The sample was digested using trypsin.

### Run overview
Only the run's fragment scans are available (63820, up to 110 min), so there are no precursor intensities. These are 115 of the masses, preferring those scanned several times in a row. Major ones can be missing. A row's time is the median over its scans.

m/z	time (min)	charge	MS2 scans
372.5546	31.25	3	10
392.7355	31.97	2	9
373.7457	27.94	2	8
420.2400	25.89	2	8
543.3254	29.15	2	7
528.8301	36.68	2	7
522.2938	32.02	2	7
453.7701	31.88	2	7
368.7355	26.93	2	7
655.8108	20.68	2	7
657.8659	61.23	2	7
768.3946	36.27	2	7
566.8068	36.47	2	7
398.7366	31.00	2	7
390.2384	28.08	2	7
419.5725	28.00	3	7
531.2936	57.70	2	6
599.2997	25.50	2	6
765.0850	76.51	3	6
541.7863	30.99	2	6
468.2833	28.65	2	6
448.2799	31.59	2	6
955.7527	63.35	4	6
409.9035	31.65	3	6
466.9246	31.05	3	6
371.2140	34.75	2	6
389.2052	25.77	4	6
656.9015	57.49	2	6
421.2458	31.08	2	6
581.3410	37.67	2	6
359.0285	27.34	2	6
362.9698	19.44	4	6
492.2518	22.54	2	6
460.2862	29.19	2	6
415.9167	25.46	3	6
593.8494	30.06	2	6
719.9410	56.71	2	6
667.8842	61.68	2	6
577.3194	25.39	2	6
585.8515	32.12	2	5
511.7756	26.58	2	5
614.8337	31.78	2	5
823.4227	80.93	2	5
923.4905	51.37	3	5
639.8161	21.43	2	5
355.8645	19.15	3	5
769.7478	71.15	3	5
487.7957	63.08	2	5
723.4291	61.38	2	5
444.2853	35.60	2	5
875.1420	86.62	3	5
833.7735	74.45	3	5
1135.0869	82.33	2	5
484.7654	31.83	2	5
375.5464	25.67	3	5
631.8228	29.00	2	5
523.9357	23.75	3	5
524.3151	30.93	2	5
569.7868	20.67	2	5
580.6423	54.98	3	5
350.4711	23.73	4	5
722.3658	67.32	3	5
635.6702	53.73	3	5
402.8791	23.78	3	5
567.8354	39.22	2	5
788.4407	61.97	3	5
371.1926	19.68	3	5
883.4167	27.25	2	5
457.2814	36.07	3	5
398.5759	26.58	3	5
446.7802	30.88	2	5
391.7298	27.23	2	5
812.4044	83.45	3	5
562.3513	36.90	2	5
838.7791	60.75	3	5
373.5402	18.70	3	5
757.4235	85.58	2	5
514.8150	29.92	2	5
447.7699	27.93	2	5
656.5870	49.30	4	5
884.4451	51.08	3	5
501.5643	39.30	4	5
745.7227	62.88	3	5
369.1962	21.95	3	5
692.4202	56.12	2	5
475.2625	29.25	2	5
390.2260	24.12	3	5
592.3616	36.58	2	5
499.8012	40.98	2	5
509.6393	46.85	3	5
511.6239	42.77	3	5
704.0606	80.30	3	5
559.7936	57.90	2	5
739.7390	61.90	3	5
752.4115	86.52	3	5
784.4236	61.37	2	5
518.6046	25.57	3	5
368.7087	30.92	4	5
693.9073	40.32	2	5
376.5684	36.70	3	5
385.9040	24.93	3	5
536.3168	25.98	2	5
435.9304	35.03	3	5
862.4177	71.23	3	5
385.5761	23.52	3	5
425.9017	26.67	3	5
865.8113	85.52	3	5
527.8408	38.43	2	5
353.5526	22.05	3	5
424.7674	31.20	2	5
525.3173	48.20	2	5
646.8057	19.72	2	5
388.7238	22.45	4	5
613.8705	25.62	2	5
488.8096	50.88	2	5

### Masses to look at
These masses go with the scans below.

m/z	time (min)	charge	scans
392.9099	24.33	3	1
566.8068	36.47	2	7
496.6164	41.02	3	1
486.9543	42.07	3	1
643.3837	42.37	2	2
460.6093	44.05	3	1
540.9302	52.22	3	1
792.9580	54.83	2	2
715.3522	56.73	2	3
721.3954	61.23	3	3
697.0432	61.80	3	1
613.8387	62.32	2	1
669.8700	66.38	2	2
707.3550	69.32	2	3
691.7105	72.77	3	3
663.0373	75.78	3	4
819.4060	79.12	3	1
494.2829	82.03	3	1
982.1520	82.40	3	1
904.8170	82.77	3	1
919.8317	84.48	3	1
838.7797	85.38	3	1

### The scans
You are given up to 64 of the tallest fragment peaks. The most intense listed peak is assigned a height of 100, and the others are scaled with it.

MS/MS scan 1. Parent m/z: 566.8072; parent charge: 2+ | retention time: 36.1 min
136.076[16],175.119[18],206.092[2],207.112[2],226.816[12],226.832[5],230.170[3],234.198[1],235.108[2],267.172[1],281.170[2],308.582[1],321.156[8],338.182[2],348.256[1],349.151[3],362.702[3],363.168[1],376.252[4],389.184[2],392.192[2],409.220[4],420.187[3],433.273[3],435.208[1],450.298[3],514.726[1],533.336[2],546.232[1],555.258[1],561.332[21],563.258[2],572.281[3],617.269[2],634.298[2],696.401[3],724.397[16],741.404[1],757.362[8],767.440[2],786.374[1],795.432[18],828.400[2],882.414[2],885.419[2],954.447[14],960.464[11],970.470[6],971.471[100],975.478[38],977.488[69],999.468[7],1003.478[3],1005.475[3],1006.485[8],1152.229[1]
Identified fragments: {"175.119": "y1 +R", "338.182": "y2 +Y", "409.220": "y3 +A", "572.281": "y4 +Y", "757.362": "y6 +GQ", "376.252": "b1 +[+304.2071]-A", "433.273": "b2 +G", "561.332": "b3 +Q", "724.397": "b4 +Y", "795.432": "b5 +A", "321.156": "y2-NH3", "392.192": "y3-NH3", "555.258": "y4-NH3", "348.256": "a1", "533.336": "a3", "696.401": "a4", "767.440": "a5", "349.151": "internal GQY", "363.168": "internal QYA", "420.187": "internal GQYA", "136.076": "imm Y"}
Best candidate: [+304.2071]-AGQYAYR
Estimated confidence: almost certain

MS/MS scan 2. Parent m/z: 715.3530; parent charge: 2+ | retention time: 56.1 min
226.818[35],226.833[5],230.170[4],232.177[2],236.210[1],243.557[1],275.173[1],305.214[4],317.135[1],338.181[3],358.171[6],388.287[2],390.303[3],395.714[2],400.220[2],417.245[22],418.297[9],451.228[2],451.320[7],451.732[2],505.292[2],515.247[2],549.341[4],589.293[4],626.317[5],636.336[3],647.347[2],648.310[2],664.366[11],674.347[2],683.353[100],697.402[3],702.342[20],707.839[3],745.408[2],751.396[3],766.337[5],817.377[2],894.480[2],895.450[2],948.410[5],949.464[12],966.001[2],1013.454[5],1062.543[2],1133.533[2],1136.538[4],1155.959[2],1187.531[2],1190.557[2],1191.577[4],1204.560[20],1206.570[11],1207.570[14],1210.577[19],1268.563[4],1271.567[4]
Identified fragments: {"417.245": "y3 +LER", "766.337": "y6 +SM[+15.9949]D", "418.297": "b1 +[+304.2071]-L", "549.341": "b2 +M", "664.366": "b3 +D", "751.396": "b4 +S", "1013.454": "b6 +M[+15.9949]D", "400.220": "y3-NH3", "515.247": "y4-NH3", "702.342": "y6-CH4SO", "948.410": "y8-CH4SO", "949.464": "b6-CH4SO", "1062.543": "b7-CH4SO", "390.303": "a1", "683.353": "p-CH4SO 2+", "305.214": "cleaved tag"}
Best candidate: [+304.2071]-LMDSM[+15.9949]DLER
Estimated confidence: almost certain

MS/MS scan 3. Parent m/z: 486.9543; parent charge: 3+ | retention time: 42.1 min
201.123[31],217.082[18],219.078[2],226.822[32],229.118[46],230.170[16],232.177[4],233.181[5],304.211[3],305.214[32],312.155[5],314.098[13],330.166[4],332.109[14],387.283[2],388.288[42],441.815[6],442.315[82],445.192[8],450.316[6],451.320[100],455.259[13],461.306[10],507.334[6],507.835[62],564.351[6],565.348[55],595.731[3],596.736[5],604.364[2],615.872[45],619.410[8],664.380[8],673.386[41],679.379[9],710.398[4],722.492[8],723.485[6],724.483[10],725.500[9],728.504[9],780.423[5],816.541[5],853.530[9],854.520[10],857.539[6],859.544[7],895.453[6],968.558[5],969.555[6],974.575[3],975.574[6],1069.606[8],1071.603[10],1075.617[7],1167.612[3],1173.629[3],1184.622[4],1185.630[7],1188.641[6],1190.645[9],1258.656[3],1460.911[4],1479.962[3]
Identified fragments: {"451.320": "y1 +K[+304.2071]", "442.315": "y2 2+ +K[+304.2071]", "507.835": "y3 2+ +M", "565.348": "y4 2+ +D", "615.872": "y5 2+ +T", "673.386": "y6 2+ +D", "229.118": "b2 +LD", "330.166": "b3 +T", "445.192": "b4 +D", "664.380": "y6-H2O 2+", "312.155": "b3-H2O", "201.123": "a2", "217.082": "internal DT", "314.098": "internal DTD-H2O", "332.109": "internal DTD", "564.351": "internal MK[+304.2071]", "679.379": "internal DMK[+304.2071]", "780.423": "internal TDMK[+304.2071]", "305.214": "cleaved tag"}
Best candidate: LDTDMK[+304.2071]K[+304.2071]
Estimated confidence: almost certain

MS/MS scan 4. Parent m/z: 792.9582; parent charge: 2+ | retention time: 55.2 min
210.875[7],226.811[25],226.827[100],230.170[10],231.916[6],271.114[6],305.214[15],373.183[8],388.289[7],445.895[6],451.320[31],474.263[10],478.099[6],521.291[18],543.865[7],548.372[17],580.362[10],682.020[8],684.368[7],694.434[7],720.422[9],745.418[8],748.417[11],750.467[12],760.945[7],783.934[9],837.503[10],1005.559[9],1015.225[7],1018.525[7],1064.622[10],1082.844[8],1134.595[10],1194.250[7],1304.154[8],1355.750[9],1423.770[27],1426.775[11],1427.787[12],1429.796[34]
Identified fragments: {"451.320": "y1 +K[+304.2071]", "580.362": "y2 +E", "750.467": "y4 +GI", "837.503": "y5 +S", "1064.622": "y7 +NL", "521.291": "b2 +[+304.2071]-TD", "748.417": "b4 +NL", "1005.559": "b7 +SGI", "1134.595": "b8 +E", "720.422": "a4", "305.214": "cleaved tag"}
Best candidate: [+304.2071]-TDNLSGIEK[+304.2071]
Estimated confidence: almost certain

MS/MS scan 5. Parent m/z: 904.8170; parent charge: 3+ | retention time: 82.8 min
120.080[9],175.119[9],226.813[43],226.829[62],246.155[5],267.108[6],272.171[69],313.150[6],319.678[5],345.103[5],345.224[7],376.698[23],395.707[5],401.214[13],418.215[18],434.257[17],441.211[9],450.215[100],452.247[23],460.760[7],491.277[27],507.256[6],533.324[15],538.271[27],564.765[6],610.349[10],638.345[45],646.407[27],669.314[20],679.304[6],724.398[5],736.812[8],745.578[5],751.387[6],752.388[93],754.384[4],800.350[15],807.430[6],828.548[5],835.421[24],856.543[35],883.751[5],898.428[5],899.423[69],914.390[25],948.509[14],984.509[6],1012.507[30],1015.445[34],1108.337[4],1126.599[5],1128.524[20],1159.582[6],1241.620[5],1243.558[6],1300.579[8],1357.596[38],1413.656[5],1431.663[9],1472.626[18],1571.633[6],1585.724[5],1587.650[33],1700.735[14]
Identified fragments: {"175.119": "y1 +R", "246.155": "y2 +A", "345.224": "y3 +V", "1431.663": "y13", "533.324": "b2 +[+304.2071]-VE", "646.407": "b3 +I", "856.543": "b5 +PL", "1012.507": "y9-NH3", "1413.656": "y13-H2O", "828.548": "a5"}
Best candidate: [+304.2071]-VEIPLPGTGLGSEEDEQAQLVAR
Estimated confidence: highly likely
Likely co-fragmented peptide: [+304.2071]-EGFNM[+15.9949]ILDDGGDLTNMMHEPR, charge 3, m/z 904.75; its peaks: y2 272.171, y3 401.214, b2 491.277, y4 538.271, b3 638.345, y5 669.314, b4 752.388, y6 800.350, b5 899.423, y7 914.390, y8 1015.445, y9 1128.524, y10 1243.558, y11 1300.579, y12 1357.596, y13 1472.626, y14 1587.650, y15 1700.735

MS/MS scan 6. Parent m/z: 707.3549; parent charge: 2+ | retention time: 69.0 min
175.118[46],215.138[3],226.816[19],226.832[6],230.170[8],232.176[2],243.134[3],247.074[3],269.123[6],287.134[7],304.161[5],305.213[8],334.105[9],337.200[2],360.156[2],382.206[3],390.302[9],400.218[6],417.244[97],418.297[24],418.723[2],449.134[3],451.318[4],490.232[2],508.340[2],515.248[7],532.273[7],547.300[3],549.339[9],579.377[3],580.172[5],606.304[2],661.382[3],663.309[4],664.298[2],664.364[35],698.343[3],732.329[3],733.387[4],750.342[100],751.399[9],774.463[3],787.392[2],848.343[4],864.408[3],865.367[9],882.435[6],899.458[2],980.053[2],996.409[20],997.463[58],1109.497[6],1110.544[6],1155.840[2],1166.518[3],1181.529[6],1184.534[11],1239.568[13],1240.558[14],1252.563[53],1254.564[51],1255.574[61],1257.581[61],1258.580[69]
Relative to scan 2, this peptide measures about 16.00 Da lighter. Shared peaks include scan 2's b1, b2, b3, b4 and y3. Moved by the same mass: that scan's b6 to 997.463, y6 to 750.342.
Identified fragments: {"175.118": "y1 +R", "304.161": "y2 +E", "417.244": "y3 +L", "532.273": "y4 +D", "663.309": "y5 +M", "750.342": "y6 +S", "865.367": "y7 +D", "996.409": "y8 +M", "418.297": "b1 +[+304.2071]-L", "549.339": "b2 +M", "664.364": "b3 +D", "751.399": "b4 +S", "882.435": "b5 +M", "997.463": "b6 +D", "1110.544": "b7 +L", "287.134": "y2-NH3", "400.218": "y3-NH3", "515.248": "y4-NH3", "732.329": "y6-H2O", "848.343": "y7-NH3", "733.387": "b4-H2O", "390.302": "a1", "698.343": "p-H2O 2+", "215.138": "internal LE-CO", "243.134": "internal LE", "247.074": "internal MD", "334.105": "internal MDS", "360.156": "internal MDL", "449.134": "internal DSMD", "305.213": "cleaved tag"}
Best candidate: [+304.2071]-LMDSMDLER
Estimated confidence: almost certain

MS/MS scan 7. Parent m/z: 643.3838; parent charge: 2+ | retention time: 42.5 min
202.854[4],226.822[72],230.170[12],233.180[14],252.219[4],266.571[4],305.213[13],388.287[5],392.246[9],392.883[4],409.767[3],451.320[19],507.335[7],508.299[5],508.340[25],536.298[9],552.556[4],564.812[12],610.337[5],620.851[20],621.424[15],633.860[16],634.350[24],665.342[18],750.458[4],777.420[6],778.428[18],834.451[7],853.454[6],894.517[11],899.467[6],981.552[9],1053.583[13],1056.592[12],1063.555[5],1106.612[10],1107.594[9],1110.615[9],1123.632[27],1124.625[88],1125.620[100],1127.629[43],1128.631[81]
Identified fragments: {"451.320": "y1 +K[+304.2071]", "508.340": "y2 +G", "621.424": "y3 +L", "894.517": "y6 +GSE", "392.246": "b1 +[+304.2071]-S", "536.298": "b3 +GS", "665.342": "b4 +E", "778.428": "b5 +L", "508.299": "a3", "305.213": "cleaved tag"}
Best candidate: [+304.2071]-SGSELGK[+304.2071]
Estimated confidence: almost certain

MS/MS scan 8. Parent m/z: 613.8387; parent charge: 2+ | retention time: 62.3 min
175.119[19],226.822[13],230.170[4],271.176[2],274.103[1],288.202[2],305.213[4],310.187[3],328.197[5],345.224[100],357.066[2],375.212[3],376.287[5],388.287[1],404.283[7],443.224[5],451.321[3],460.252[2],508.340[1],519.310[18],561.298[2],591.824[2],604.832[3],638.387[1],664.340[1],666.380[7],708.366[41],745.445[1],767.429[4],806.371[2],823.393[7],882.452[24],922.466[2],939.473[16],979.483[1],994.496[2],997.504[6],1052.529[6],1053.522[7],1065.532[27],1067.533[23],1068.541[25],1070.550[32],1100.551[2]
Identified fragments: {"175.119": "y1 +R", "288.202": "y2 +I", "345.224": "y3 +G", "460.252": "y4 +D", "561.298": "y5 +T", "708.366": "y6 +F", "823.393": "y7 +D", "404.283": "b1 +[+304.2071]-V", "519.310": "b2 +D", "666.380": "b3 +F", "767.429": "b4 +T", "882.452": "b5 +D", "939.473": "b6 +G", "271.176": "y2-NH3", "328.197": "y3-NH3", "443.224": "y4-NH3", "806.371": "y7-NH3", "376.287": "a1", "638.387": "a3", "604.832": "p-H2O 2+", "274.103": "internal TDG", "305.213": "cleaved tag"}
Best candidate: [+304.2071]-VDFTDGIR
Estimated confidence: almost certain

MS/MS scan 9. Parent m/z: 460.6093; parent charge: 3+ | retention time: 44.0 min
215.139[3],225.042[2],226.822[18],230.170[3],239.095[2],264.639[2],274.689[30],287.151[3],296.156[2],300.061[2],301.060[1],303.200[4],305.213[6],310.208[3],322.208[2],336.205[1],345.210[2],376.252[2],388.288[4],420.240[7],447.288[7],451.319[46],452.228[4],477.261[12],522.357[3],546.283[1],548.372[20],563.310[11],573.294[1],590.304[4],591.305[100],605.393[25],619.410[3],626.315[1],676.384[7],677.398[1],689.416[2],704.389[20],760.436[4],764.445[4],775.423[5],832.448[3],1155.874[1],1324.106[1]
Identified fragments: {"451.319": "y1 +K[+304.2071]", "548.372": "y2 +P", "274.689": "y2 2+", "605.393": "y3 +G", "303.200": "y3 2+", "420.240": "b1 +[+304.2071]-D", "477.261": "b2 +G", "591.305": "b3 +N", "704.389": "b4 +I", "775.423": "b5 +A", "832.448": "b6 +G", "573.294": "b3-H2O", "563.310": "a3", "305.213": "cleaved tag"}
Best candidate: [+304.2071]-DGNIAGPK[+304.2071]
Estimated confidence: almost certain

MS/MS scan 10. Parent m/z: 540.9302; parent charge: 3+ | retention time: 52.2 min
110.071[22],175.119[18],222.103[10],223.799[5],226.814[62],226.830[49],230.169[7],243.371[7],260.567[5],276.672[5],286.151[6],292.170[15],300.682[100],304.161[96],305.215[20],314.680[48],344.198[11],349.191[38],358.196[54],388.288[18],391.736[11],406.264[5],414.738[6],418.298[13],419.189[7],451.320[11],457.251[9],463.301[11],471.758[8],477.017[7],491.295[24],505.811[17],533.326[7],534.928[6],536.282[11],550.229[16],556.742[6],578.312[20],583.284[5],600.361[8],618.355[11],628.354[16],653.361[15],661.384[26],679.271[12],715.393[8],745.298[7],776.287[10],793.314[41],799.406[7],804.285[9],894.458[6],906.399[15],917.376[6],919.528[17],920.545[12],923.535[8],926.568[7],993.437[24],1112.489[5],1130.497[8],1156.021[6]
Identified fragments: {"175.119": "y1 +R", "304.161": "y2 +E", "419.189": "y3 +D", "550.229": "y4 +M", "679.271": "y5 +E", "793.314": "y6 +N", "906.399": "y7 +L", "993.437": "y8 +S", "1130.497": "y9 +H", "491.295": "b1 +[+304.2071]-W", "628.354": "b2 +H", "314.680": "b2 2+", "358.196": "b3 2+ +S", "414.738": "b4 2+ +L", "471.758": "b5 2+ +N", "536.282": "b6 2+ +E", "286.151": "y2-H2O", "776.287": "y6-NH3", "1112.489": "y9-H2O", "556.742": "y9-H2O 2+", "349.191": "b3-H2O 2+", "463.301": "a1", "600.361": "a2", "534.928": "p-H2O 3+", "110.071": "imm H", "305.215": "cleaved tag"}
Best candidate: [+304.2071]-WHSLNEMDER
Estimated confidence: almost certain

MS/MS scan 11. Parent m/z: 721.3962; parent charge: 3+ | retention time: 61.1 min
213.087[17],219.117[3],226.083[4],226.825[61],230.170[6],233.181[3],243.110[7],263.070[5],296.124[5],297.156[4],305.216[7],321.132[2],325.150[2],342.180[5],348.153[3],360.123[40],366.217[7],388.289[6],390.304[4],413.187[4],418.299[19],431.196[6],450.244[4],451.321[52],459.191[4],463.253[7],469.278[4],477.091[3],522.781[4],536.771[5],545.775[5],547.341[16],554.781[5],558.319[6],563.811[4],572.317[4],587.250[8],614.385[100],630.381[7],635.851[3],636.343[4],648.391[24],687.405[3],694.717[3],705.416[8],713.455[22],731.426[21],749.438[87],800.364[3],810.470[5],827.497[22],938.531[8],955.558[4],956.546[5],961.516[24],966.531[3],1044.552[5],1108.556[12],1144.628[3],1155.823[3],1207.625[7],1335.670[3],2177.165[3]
Identified fragments: {"451.321": "y1 +K[+304.2071]", "614.385": "y2 +Y", "713.455": "y3 +V", "827.497": "y4 +N", "955.558": "y5 +Q", "418.299": "b1 +[+304.2071]-I", "547.341": "b2 +E", "648.391": "b3 +T", "749.438": "b4 +T", "961.516": "b6 +PD", "1108.556": "b7 +M[+15.9949]", "1207.625": "b8 +V", "1335.670": "b9 +Q", "810.470": "y4-NH3", "938.531": "y5-NH3", "630.381": "b3-H2O", "731.426": "b4-H2O", "1044.552": "b7-CH4SO", "390.304": "a1", "213.087": "internal PD", "243.110": "internal QN", "263.070": "internal DM[+15.9949]", "342.180": "internal VQN", "360.123": "internal PDM[+15.9949]", "459.191": "internal PDM[+15.9949]V", "587.250": "internal PDM[+15.9949]VQ", "305.216": "cleaved tag"}
Best candidate: [+304.2071]-IETTPDM[+15.9949]VQNVYK[+304.2071]
Estimated confidence: almost certain

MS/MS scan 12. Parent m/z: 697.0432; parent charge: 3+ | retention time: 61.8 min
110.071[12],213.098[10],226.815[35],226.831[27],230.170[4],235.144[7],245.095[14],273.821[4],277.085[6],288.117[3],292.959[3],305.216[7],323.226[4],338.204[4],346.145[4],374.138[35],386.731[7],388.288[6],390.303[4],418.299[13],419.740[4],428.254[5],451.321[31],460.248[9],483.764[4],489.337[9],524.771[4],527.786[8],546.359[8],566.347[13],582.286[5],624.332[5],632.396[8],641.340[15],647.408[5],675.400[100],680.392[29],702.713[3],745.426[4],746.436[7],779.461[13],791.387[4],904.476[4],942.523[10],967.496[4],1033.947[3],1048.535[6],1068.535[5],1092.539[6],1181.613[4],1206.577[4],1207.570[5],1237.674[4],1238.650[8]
Identified fragments: {"451.321": "y1 +K[+304.2071]", "566.347": "y2 +D", "680.392": "y3 +N", "779.461": "y4 +V", "942.523": "y5 +Y", "418.299": "b1 +[+304.2071]-L", "489.337": "b2 +A", "546.359": "b3 +G", "675.400": "b4 +E", "1048.535": "b7 +PM[+15.9949]E", "390.303": "a1", "647.408": "a4", "245.095": "internal PM[+15.9949]", "277.085": "internal M[+15.9949]E", "374.138": "internal EPM[+15.9949]", "305.216": "cleaved tag"}
Best candidate: [+304.2071]-LAGEPM[+15.9949]EVYVNDK[+304.2071]
Estimated confidence: almost certain
Likely co-fragmented peptide: [+304.2071]-IVDNHNGMLELGTSER, charge 3, m/z 697.03; its peaks: b3 632.396, b4 746.436, y7 791.387, y8 904.476, y10 1092.539, y11 1206.577

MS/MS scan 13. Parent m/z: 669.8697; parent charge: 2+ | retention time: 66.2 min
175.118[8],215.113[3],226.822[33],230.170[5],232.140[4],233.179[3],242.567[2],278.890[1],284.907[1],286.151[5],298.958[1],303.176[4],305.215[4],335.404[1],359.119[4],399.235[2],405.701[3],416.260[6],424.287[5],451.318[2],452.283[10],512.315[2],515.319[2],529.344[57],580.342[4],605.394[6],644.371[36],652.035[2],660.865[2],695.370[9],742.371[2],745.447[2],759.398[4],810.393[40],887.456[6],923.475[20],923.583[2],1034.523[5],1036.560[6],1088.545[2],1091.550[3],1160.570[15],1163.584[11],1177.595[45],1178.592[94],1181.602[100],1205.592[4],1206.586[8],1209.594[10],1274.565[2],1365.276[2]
Identified fragments: {"175.118": "y1 +R", "232.140": "y2 +G", "303.176": "y3 +A", "416.260": "y4 +L", "529.344": "y5 +I", "644.371": "y6 +D", "759.398": "y7 +D", "887.456": "y8 +Q", "452.283": "b1 +[+304.2071]-F", "580.342": "b2 +Q", "695.370": "b3 +D", "810.393": "b4 +D", "923.475": "b5 +I", "1036.560": "b6 +L", "215.113": "y2-NH3", "286.151": "y3-NH3", "399.235": "y4-NH3", "512.315": "y5-NH3", "742.371": "y7-NH3", "424.287": "a1", "660.865": "p-H2O 2+", "359.119": "internal QDD", "305.215": "cleaved tag"}
Best candidate: [+304.2071]-FQDDILAGR
Estimated confidence: almost certain

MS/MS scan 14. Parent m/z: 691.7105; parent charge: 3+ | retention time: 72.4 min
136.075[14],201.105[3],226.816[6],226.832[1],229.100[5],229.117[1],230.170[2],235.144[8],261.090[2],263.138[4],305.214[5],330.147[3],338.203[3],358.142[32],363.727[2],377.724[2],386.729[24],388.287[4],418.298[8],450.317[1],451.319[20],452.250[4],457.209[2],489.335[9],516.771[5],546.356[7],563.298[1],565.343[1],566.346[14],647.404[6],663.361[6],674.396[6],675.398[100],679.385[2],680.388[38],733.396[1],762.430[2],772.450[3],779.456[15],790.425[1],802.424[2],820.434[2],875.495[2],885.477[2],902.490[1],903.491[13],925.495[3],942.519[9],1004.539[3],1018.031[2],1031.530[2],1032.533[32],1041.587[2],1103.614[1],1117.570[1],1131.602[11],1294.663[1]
Relative to scan 12, the neutral mass is about 16.00 Da lighter. The peaks in common include that scan's b2, b3, b4, y1, y2, y3, y4 and y5. Shifted by that mass: that scan's b7 to 1032.533.
Identified fragments: {"451.319": "y1 +K[+304.2071]", "566.346": "y2 +D", "680.388": "y3 +N", "779.456": "y4 +V", "942.519": "y5 +Y", "1041.587": "y6 +V", "418.298": "b1 +[+304.2071]-L", "489.335": "b2 +A", "546.356": "b3 +G", "675.398": "b4 +E", "772.450": "b5 +P", "903.491": "b6 +M", "1032.533": "b7 +E", "1131.602": "b8 +V", "1294.663": "b9 +Y", "663.361": "y3-NH3", "762.430": "y4-NH3", "925.495": "y5-NH3", "885.477": "b6-H2O", "647.404": "a4", "875.495": "a6", "1004.539": "a7", "1103.614": "a8", "201.105": "internal PM-CO", "229.100": "internal PM", "229.117": "internal EV", "235.144": "internal VY-CO", "261.090": "internal ME", "263.138": "internal VY", "358.142": "internal EPM", "457.209": "internal PMEV", "136.075": "imm Y", "305.214": "cleaved tag"}
Best candidate: [+304.2071]-LAGEPMEVYVNDK[+304.2071]
Estimated confidence: almost certain

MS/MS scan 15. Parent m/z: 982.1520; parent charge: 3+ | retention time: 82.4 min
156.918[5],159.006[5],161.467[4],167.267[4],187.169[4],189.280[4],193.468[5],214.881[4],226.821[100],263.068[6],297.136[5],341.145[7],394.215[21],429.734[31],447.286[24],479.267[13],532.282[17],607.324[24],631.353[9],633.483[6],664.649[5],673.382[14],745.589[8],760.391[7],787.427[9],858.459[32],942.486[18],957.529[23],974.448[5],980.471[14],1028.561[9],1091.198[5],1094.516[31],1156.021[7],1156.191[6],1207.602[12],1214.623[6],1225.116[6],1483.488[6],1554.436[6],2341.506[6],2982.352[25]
Identified fragments: {"532.282": "y6", "631.353": "y7 +V", "760.391": "y8 +E", "980.471": "y10 +GY", "1094.516": "y11 +N", "1207.602": "y12 +I", "447.286": "b2 +[+304.2071]-AA", "673.382": "b4 +PE", "787.427": "b5 +N", "858.459": "b6 +A", "957.529": "b7 +V", "1028.561": "b8 +A", "341.145": "internal PEN"}
Best candidate: [+304.2071]-AAPENAVANAYDM[+15.9949]VINGYEVGGGSVR
Estimated confidence: highly likely

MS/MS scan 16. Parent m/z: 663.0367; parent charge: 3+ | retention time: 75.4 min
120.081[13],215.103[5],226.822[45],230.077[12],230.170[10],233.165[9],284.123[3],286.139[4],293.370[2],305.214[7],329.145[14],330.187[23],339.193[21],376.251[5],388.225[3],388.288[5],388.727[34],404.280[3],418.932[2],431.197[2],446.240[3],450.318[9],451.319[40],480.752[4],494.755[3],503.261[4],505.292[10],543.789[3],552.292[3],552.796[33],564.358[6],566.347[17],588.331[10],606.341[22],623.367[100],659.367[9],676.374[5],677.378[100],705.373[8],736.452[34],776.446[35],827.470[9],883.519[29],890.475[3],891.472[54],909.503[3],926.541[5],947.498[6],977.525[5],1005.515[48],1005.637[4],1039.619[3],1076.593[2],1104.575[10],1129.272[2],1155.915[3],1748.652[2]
Identified fragments: {"451.319": "y1 +K[+304.2071]", "566.347": "y2 +D", "623.367": "y3 +G", "736.452": "y4 +L", "883.519": "y5 +F", "376.251": "b1 +[+304.2071]-A", "505.292": "b2 +E", "606.341": "b3 +T", "677.378": "b4 +A", "776.446": "b5 +V", "891.472": "b6 +D", "1005.515": "b7 +N", "1104.575": "b8 +V", "588.331": "b3-H2O", "659.367": "b4-H2O", "977.525": "a7", "1076.593": "a8", "215.103": "internal VD", "230.077": "internal DN", "286.139": "internal AVD", "329.145": "internal VDN", "120.081": "imm F", "305.214": "cleaved tag"}
Best candidate: [+304.2071]-AETAVDNVFLGDK[+304.2071]
Estimated confidence: almost certain

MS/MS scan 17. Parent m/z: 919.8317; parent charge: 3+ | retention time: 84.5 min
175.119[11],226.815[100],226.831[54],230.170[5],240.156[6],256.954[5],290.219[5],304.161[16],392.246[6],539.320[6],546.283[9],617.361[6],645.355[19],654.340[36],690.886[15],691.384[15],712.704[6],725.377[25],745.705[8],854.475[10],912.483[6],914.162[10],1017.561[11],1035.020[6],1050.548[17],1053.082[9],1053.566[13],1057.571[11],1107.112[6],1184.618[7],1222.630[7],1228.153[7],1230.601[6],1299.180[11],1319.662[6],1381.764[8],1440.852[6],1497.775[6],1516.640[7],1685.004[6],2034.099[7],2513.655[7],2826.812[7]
Identified fragments: {"175.119": "y1 +R", "304.161": "y2 +E", "546.283": "y4 +IE", "645.355": "y5 +V", "690.886": "y9 2+", "854.475": "y12 2+ +VLD", "392.246": "b1 +[+304.2071]-S", "539.320": "b2 +F", "654.340": "b3 +D", "725.377": "b4 +A", "1050.548": "b7 +PLD", "914.162": "p-NH3 3+", "691.384": "y9 2+ 13C"}
Best candidate: [+304.2071]-SFDAPLDVLDSK[+304.2071]TDVIEER
Estimated confidence: almost certain

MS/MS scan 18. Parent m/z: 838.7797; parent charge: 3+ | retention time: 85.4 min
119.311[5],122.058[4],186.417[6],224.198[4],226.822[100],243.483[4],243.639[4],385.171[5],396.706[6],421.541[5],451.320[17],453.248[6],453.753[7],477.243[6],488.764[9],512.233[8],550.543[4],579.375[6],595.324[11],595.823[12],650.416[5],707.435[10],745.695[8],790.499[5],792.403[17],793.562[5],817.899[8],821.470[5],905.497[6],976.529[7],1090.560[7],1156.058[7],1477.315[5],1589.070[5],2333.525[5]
Identified fragments: {"451.320": "y1 +K[+304.2071]", "579.375": "y2 +Q", "650.416": "y3 +A", "707.435": "y4 +G", "792.403": "b4", "905.497": "b5 +L", "976.529": "b6 +A", "1090.560": "b7 +N"}
Best candidate: [+304.2071]-TEEQLANVLNDFEGAQK[+304.2071]
Estimated confidence: almost certain

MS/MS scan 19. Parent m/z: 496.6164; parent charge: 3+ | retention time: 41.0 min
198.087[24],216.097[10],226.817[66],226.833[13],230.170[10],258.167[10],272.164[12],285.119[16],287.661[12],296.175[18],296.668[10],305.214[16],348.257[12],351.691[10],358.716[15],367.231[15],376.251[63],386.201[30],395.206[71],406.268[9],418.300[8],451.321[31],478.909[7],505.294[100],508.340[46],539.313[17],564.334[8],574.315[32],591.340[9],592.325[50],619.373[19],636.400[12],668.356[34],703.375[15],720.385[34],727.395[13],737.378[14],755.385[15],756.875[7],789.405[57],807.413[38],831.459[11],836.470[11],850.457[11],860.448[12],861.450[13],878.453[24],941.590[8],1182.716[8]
Identified fragments: {"451.321": "y1 +K[+304.2071]", "508.340": "y2 +G", "636.400": "y3 +Q", "367.231": "y4 2+ +P", "376.251": "b1 +[+304.2071]-A", "539.313": "b2 +Y", "668.356": "b3 +E", "755.385": "b4 +S", "619.373": "y3-NH3", "358.716": "y4-NH3 2+", "737.378": "b4-H2O", "348.257": "a1", "727.395": "a4", "305.214": "cleaved tag"}
Best candidate: [+304.2071]-AYESPQGK[+304.2071]
Estimated confidence: almost certain

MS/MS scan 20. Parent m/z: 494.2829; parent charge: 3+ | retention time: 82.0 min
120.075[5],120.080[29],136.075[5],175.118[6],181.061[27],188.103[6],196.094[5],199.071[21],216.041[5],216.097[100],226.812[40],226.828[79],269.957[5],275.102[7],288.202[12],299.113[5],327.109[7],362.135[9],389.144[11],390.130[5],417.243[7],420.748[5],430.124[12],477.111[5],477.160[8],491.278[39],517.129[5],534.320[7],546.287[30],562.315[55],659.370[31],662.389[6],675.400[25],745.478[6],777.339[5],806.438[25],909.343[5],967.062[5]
Identified fragments: {"175.118": "y1 +R", "288.202": "y2 +L", "417.243": "y3 +E", "546.287": "y4 +E", "659.370": "y5 +I", "806.438": "y6 +F", "491.278": "b2 +[+304.2071]-AD", "562.315": "b3 +A", "675.400": "b4 +I", "534.320": "a3", "120.080": "imm F"}
Best candidate: [+304.2071]-ADAIFIEELR
Estimated confidence: almost certain

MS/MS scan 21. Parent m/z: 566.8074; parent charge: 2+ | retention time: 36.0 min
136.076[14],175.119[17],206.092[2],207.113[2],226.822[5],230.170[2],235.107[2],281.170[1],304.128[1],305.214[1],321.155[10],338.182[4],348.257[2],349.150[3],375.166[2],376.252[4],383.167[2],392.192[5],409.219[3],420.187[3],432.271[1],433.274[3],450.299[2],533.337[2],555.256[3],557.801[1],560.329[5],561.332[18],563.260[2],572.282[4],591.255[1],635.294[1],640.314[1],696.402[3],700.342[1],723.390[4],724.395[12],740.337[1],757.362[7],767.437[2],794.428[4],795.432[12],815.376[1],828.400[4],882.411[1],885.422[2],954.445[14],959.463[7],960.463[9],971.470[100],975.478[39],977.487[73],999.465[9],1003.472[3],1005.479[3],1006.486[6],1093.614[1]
Same precursor as scan 1 and at about the same time. Recurring here: scan 1's b3, b4, b5, y1, y2, y3, y4 and y6.
Identified fragments: {"175.119": "y1 +R", "338.182": "y2 +Y", "409.219": "y3 +A", "572.282": "y4 +Y", "700.342": "y5 +Q", "757.362": "y6 +G", "376.252": "b1 +[+304.2071]-A", "433.274": "b2 +G", "561.332": "b3 +Q", "724.395": "b4 +Y", "795.432": "b5 +A", "321.155": "y2-NH3", "392.192": "y3-NH3", "555.256": "y4-NH3", "740.337": "y6-NH3", "348.257": "a1", "533.337": "a3", "696.402": "a4", "767.437": "a5", "557.801": "p-H2O 2+", "349.150": "internal GQY", "420.187": "internal GQYA", "136.076": "imm Y", "305.214": "cleaved tag"}
Best candidate: [+304.2071]-AGQYAYR
Estimated confidence: almost certain

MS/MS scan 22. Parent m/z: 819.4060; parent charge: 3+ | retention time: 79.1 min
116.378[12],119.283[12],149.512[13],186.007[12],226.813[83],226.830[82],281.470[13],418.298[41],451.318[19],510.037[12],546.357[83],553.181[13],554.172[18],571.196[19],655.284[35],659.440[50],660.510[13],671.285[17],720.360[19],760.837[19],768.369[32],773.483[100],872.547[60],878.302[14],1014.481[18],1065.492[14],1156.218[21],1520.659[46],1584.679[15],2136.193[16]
Identified fragments: {"655.284": "y5", "768.369": "y6 +L", "1014.481": "y8 +M[+15.9949]V", "1584.679": "y13", "418.298": "b1 +[+304.2071]-I", "546.357": "b2 +Q", "659.440": "b3 +I", "773.483": "b4 +N", "872.547": "b5 +V", "1520.659": "y13-CH4SO", "571.196": "internal PEDND"}
Best candidate: [+304.2071]-IQINVPEDNDM[+15.9949]VLGMYER
Estimated confidence: highly likely

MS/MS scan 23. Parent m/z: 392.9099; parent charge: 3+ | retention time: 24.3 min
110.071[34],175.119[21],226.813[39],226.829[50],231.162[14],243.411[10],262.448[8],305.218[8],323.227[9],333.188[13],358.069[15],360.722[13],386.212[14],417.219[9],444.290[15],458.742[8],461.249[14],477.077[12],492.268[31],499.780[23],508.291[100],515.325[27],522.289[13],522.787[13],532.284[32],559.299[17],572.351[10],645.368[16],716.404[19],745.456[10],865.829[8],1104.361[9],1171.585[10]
Identified fragments: {"175.119": "y1 +R", "333.188": "y3 +GT", "461.249": "y4 +Q", "532.284": "y5 +A", "645.368": "y6 +I", "716.404": "y7 +A", "231.162": "b1 2+ +[+304.2071]-R", "323.227": "b3 2+ +AI", "515.325": "b2-NH3"}
Best candidate: [+304.2071]-RAIAQGTR
Estimated confidence: highly likely

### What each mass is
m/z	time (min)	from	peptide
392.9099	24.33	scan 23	[+304.2071]-RAIAQGTR
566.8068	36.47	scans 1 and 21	[+304.2071]-AGQYAYR
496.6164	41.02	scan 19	[+304.2071]-AYESPQGK[+304.2071]
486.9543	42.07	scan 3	LDTDMK[+304.2071]K[+304.2071]
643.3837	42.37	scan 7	[+304.2071]-SGSELGK[+304.2071]
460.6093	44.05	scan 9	[+304.2071]-DGNIAGPK[+304.2071]
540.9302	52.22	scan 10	[+304.2071]-WHSLNEMDER
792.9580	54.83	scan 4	[+304.2071]-TDNLSGIEK[+304.2071]
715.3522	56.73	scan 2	[+304.2071]-LMDSM[+15.9949]DLER
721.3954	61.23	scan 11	[+304.2071]-IETTPDM[+15.9949]VQNVYK[+304.2071]
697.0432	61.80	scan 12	[+304.2071]-LAGEPM[+15.9949]EVYVNDK[+304.2071]
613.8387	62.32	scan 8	[+304.2071]-VDFTDGIR
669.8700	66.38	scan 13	[+304.2071]-FQDDILAGR
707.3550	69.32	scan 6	[+304.2071]-LMDSMDLER
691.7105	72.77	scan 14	[+304.2071]-LAGEPMEVYVNDK[+304.2071]
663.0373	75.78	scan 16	[+304.2071]-AETAVDNVFLGDK[+304.2071]
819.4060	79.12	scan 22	[+304.2071]-IQINVPEDNDM[+15.9949]VLGMYER
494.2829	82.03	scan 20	[+304.2071]-ADAIFIEELR
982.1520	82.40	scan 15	[+304.2071]-AAPENAVANAYDM[+15.9949]VINGYEVGGGSVR
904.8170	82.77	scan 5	[+304.2071]-VEIPLPGTGLGSEEDEQAQLVAR
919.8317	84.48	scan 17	[+304.2071]-SFDAPLDVLDSK[+304.2071]TDVIEER
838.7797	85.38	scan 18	[+304.2071]-TEEQLANVLNDFEGAQK[+304.2071]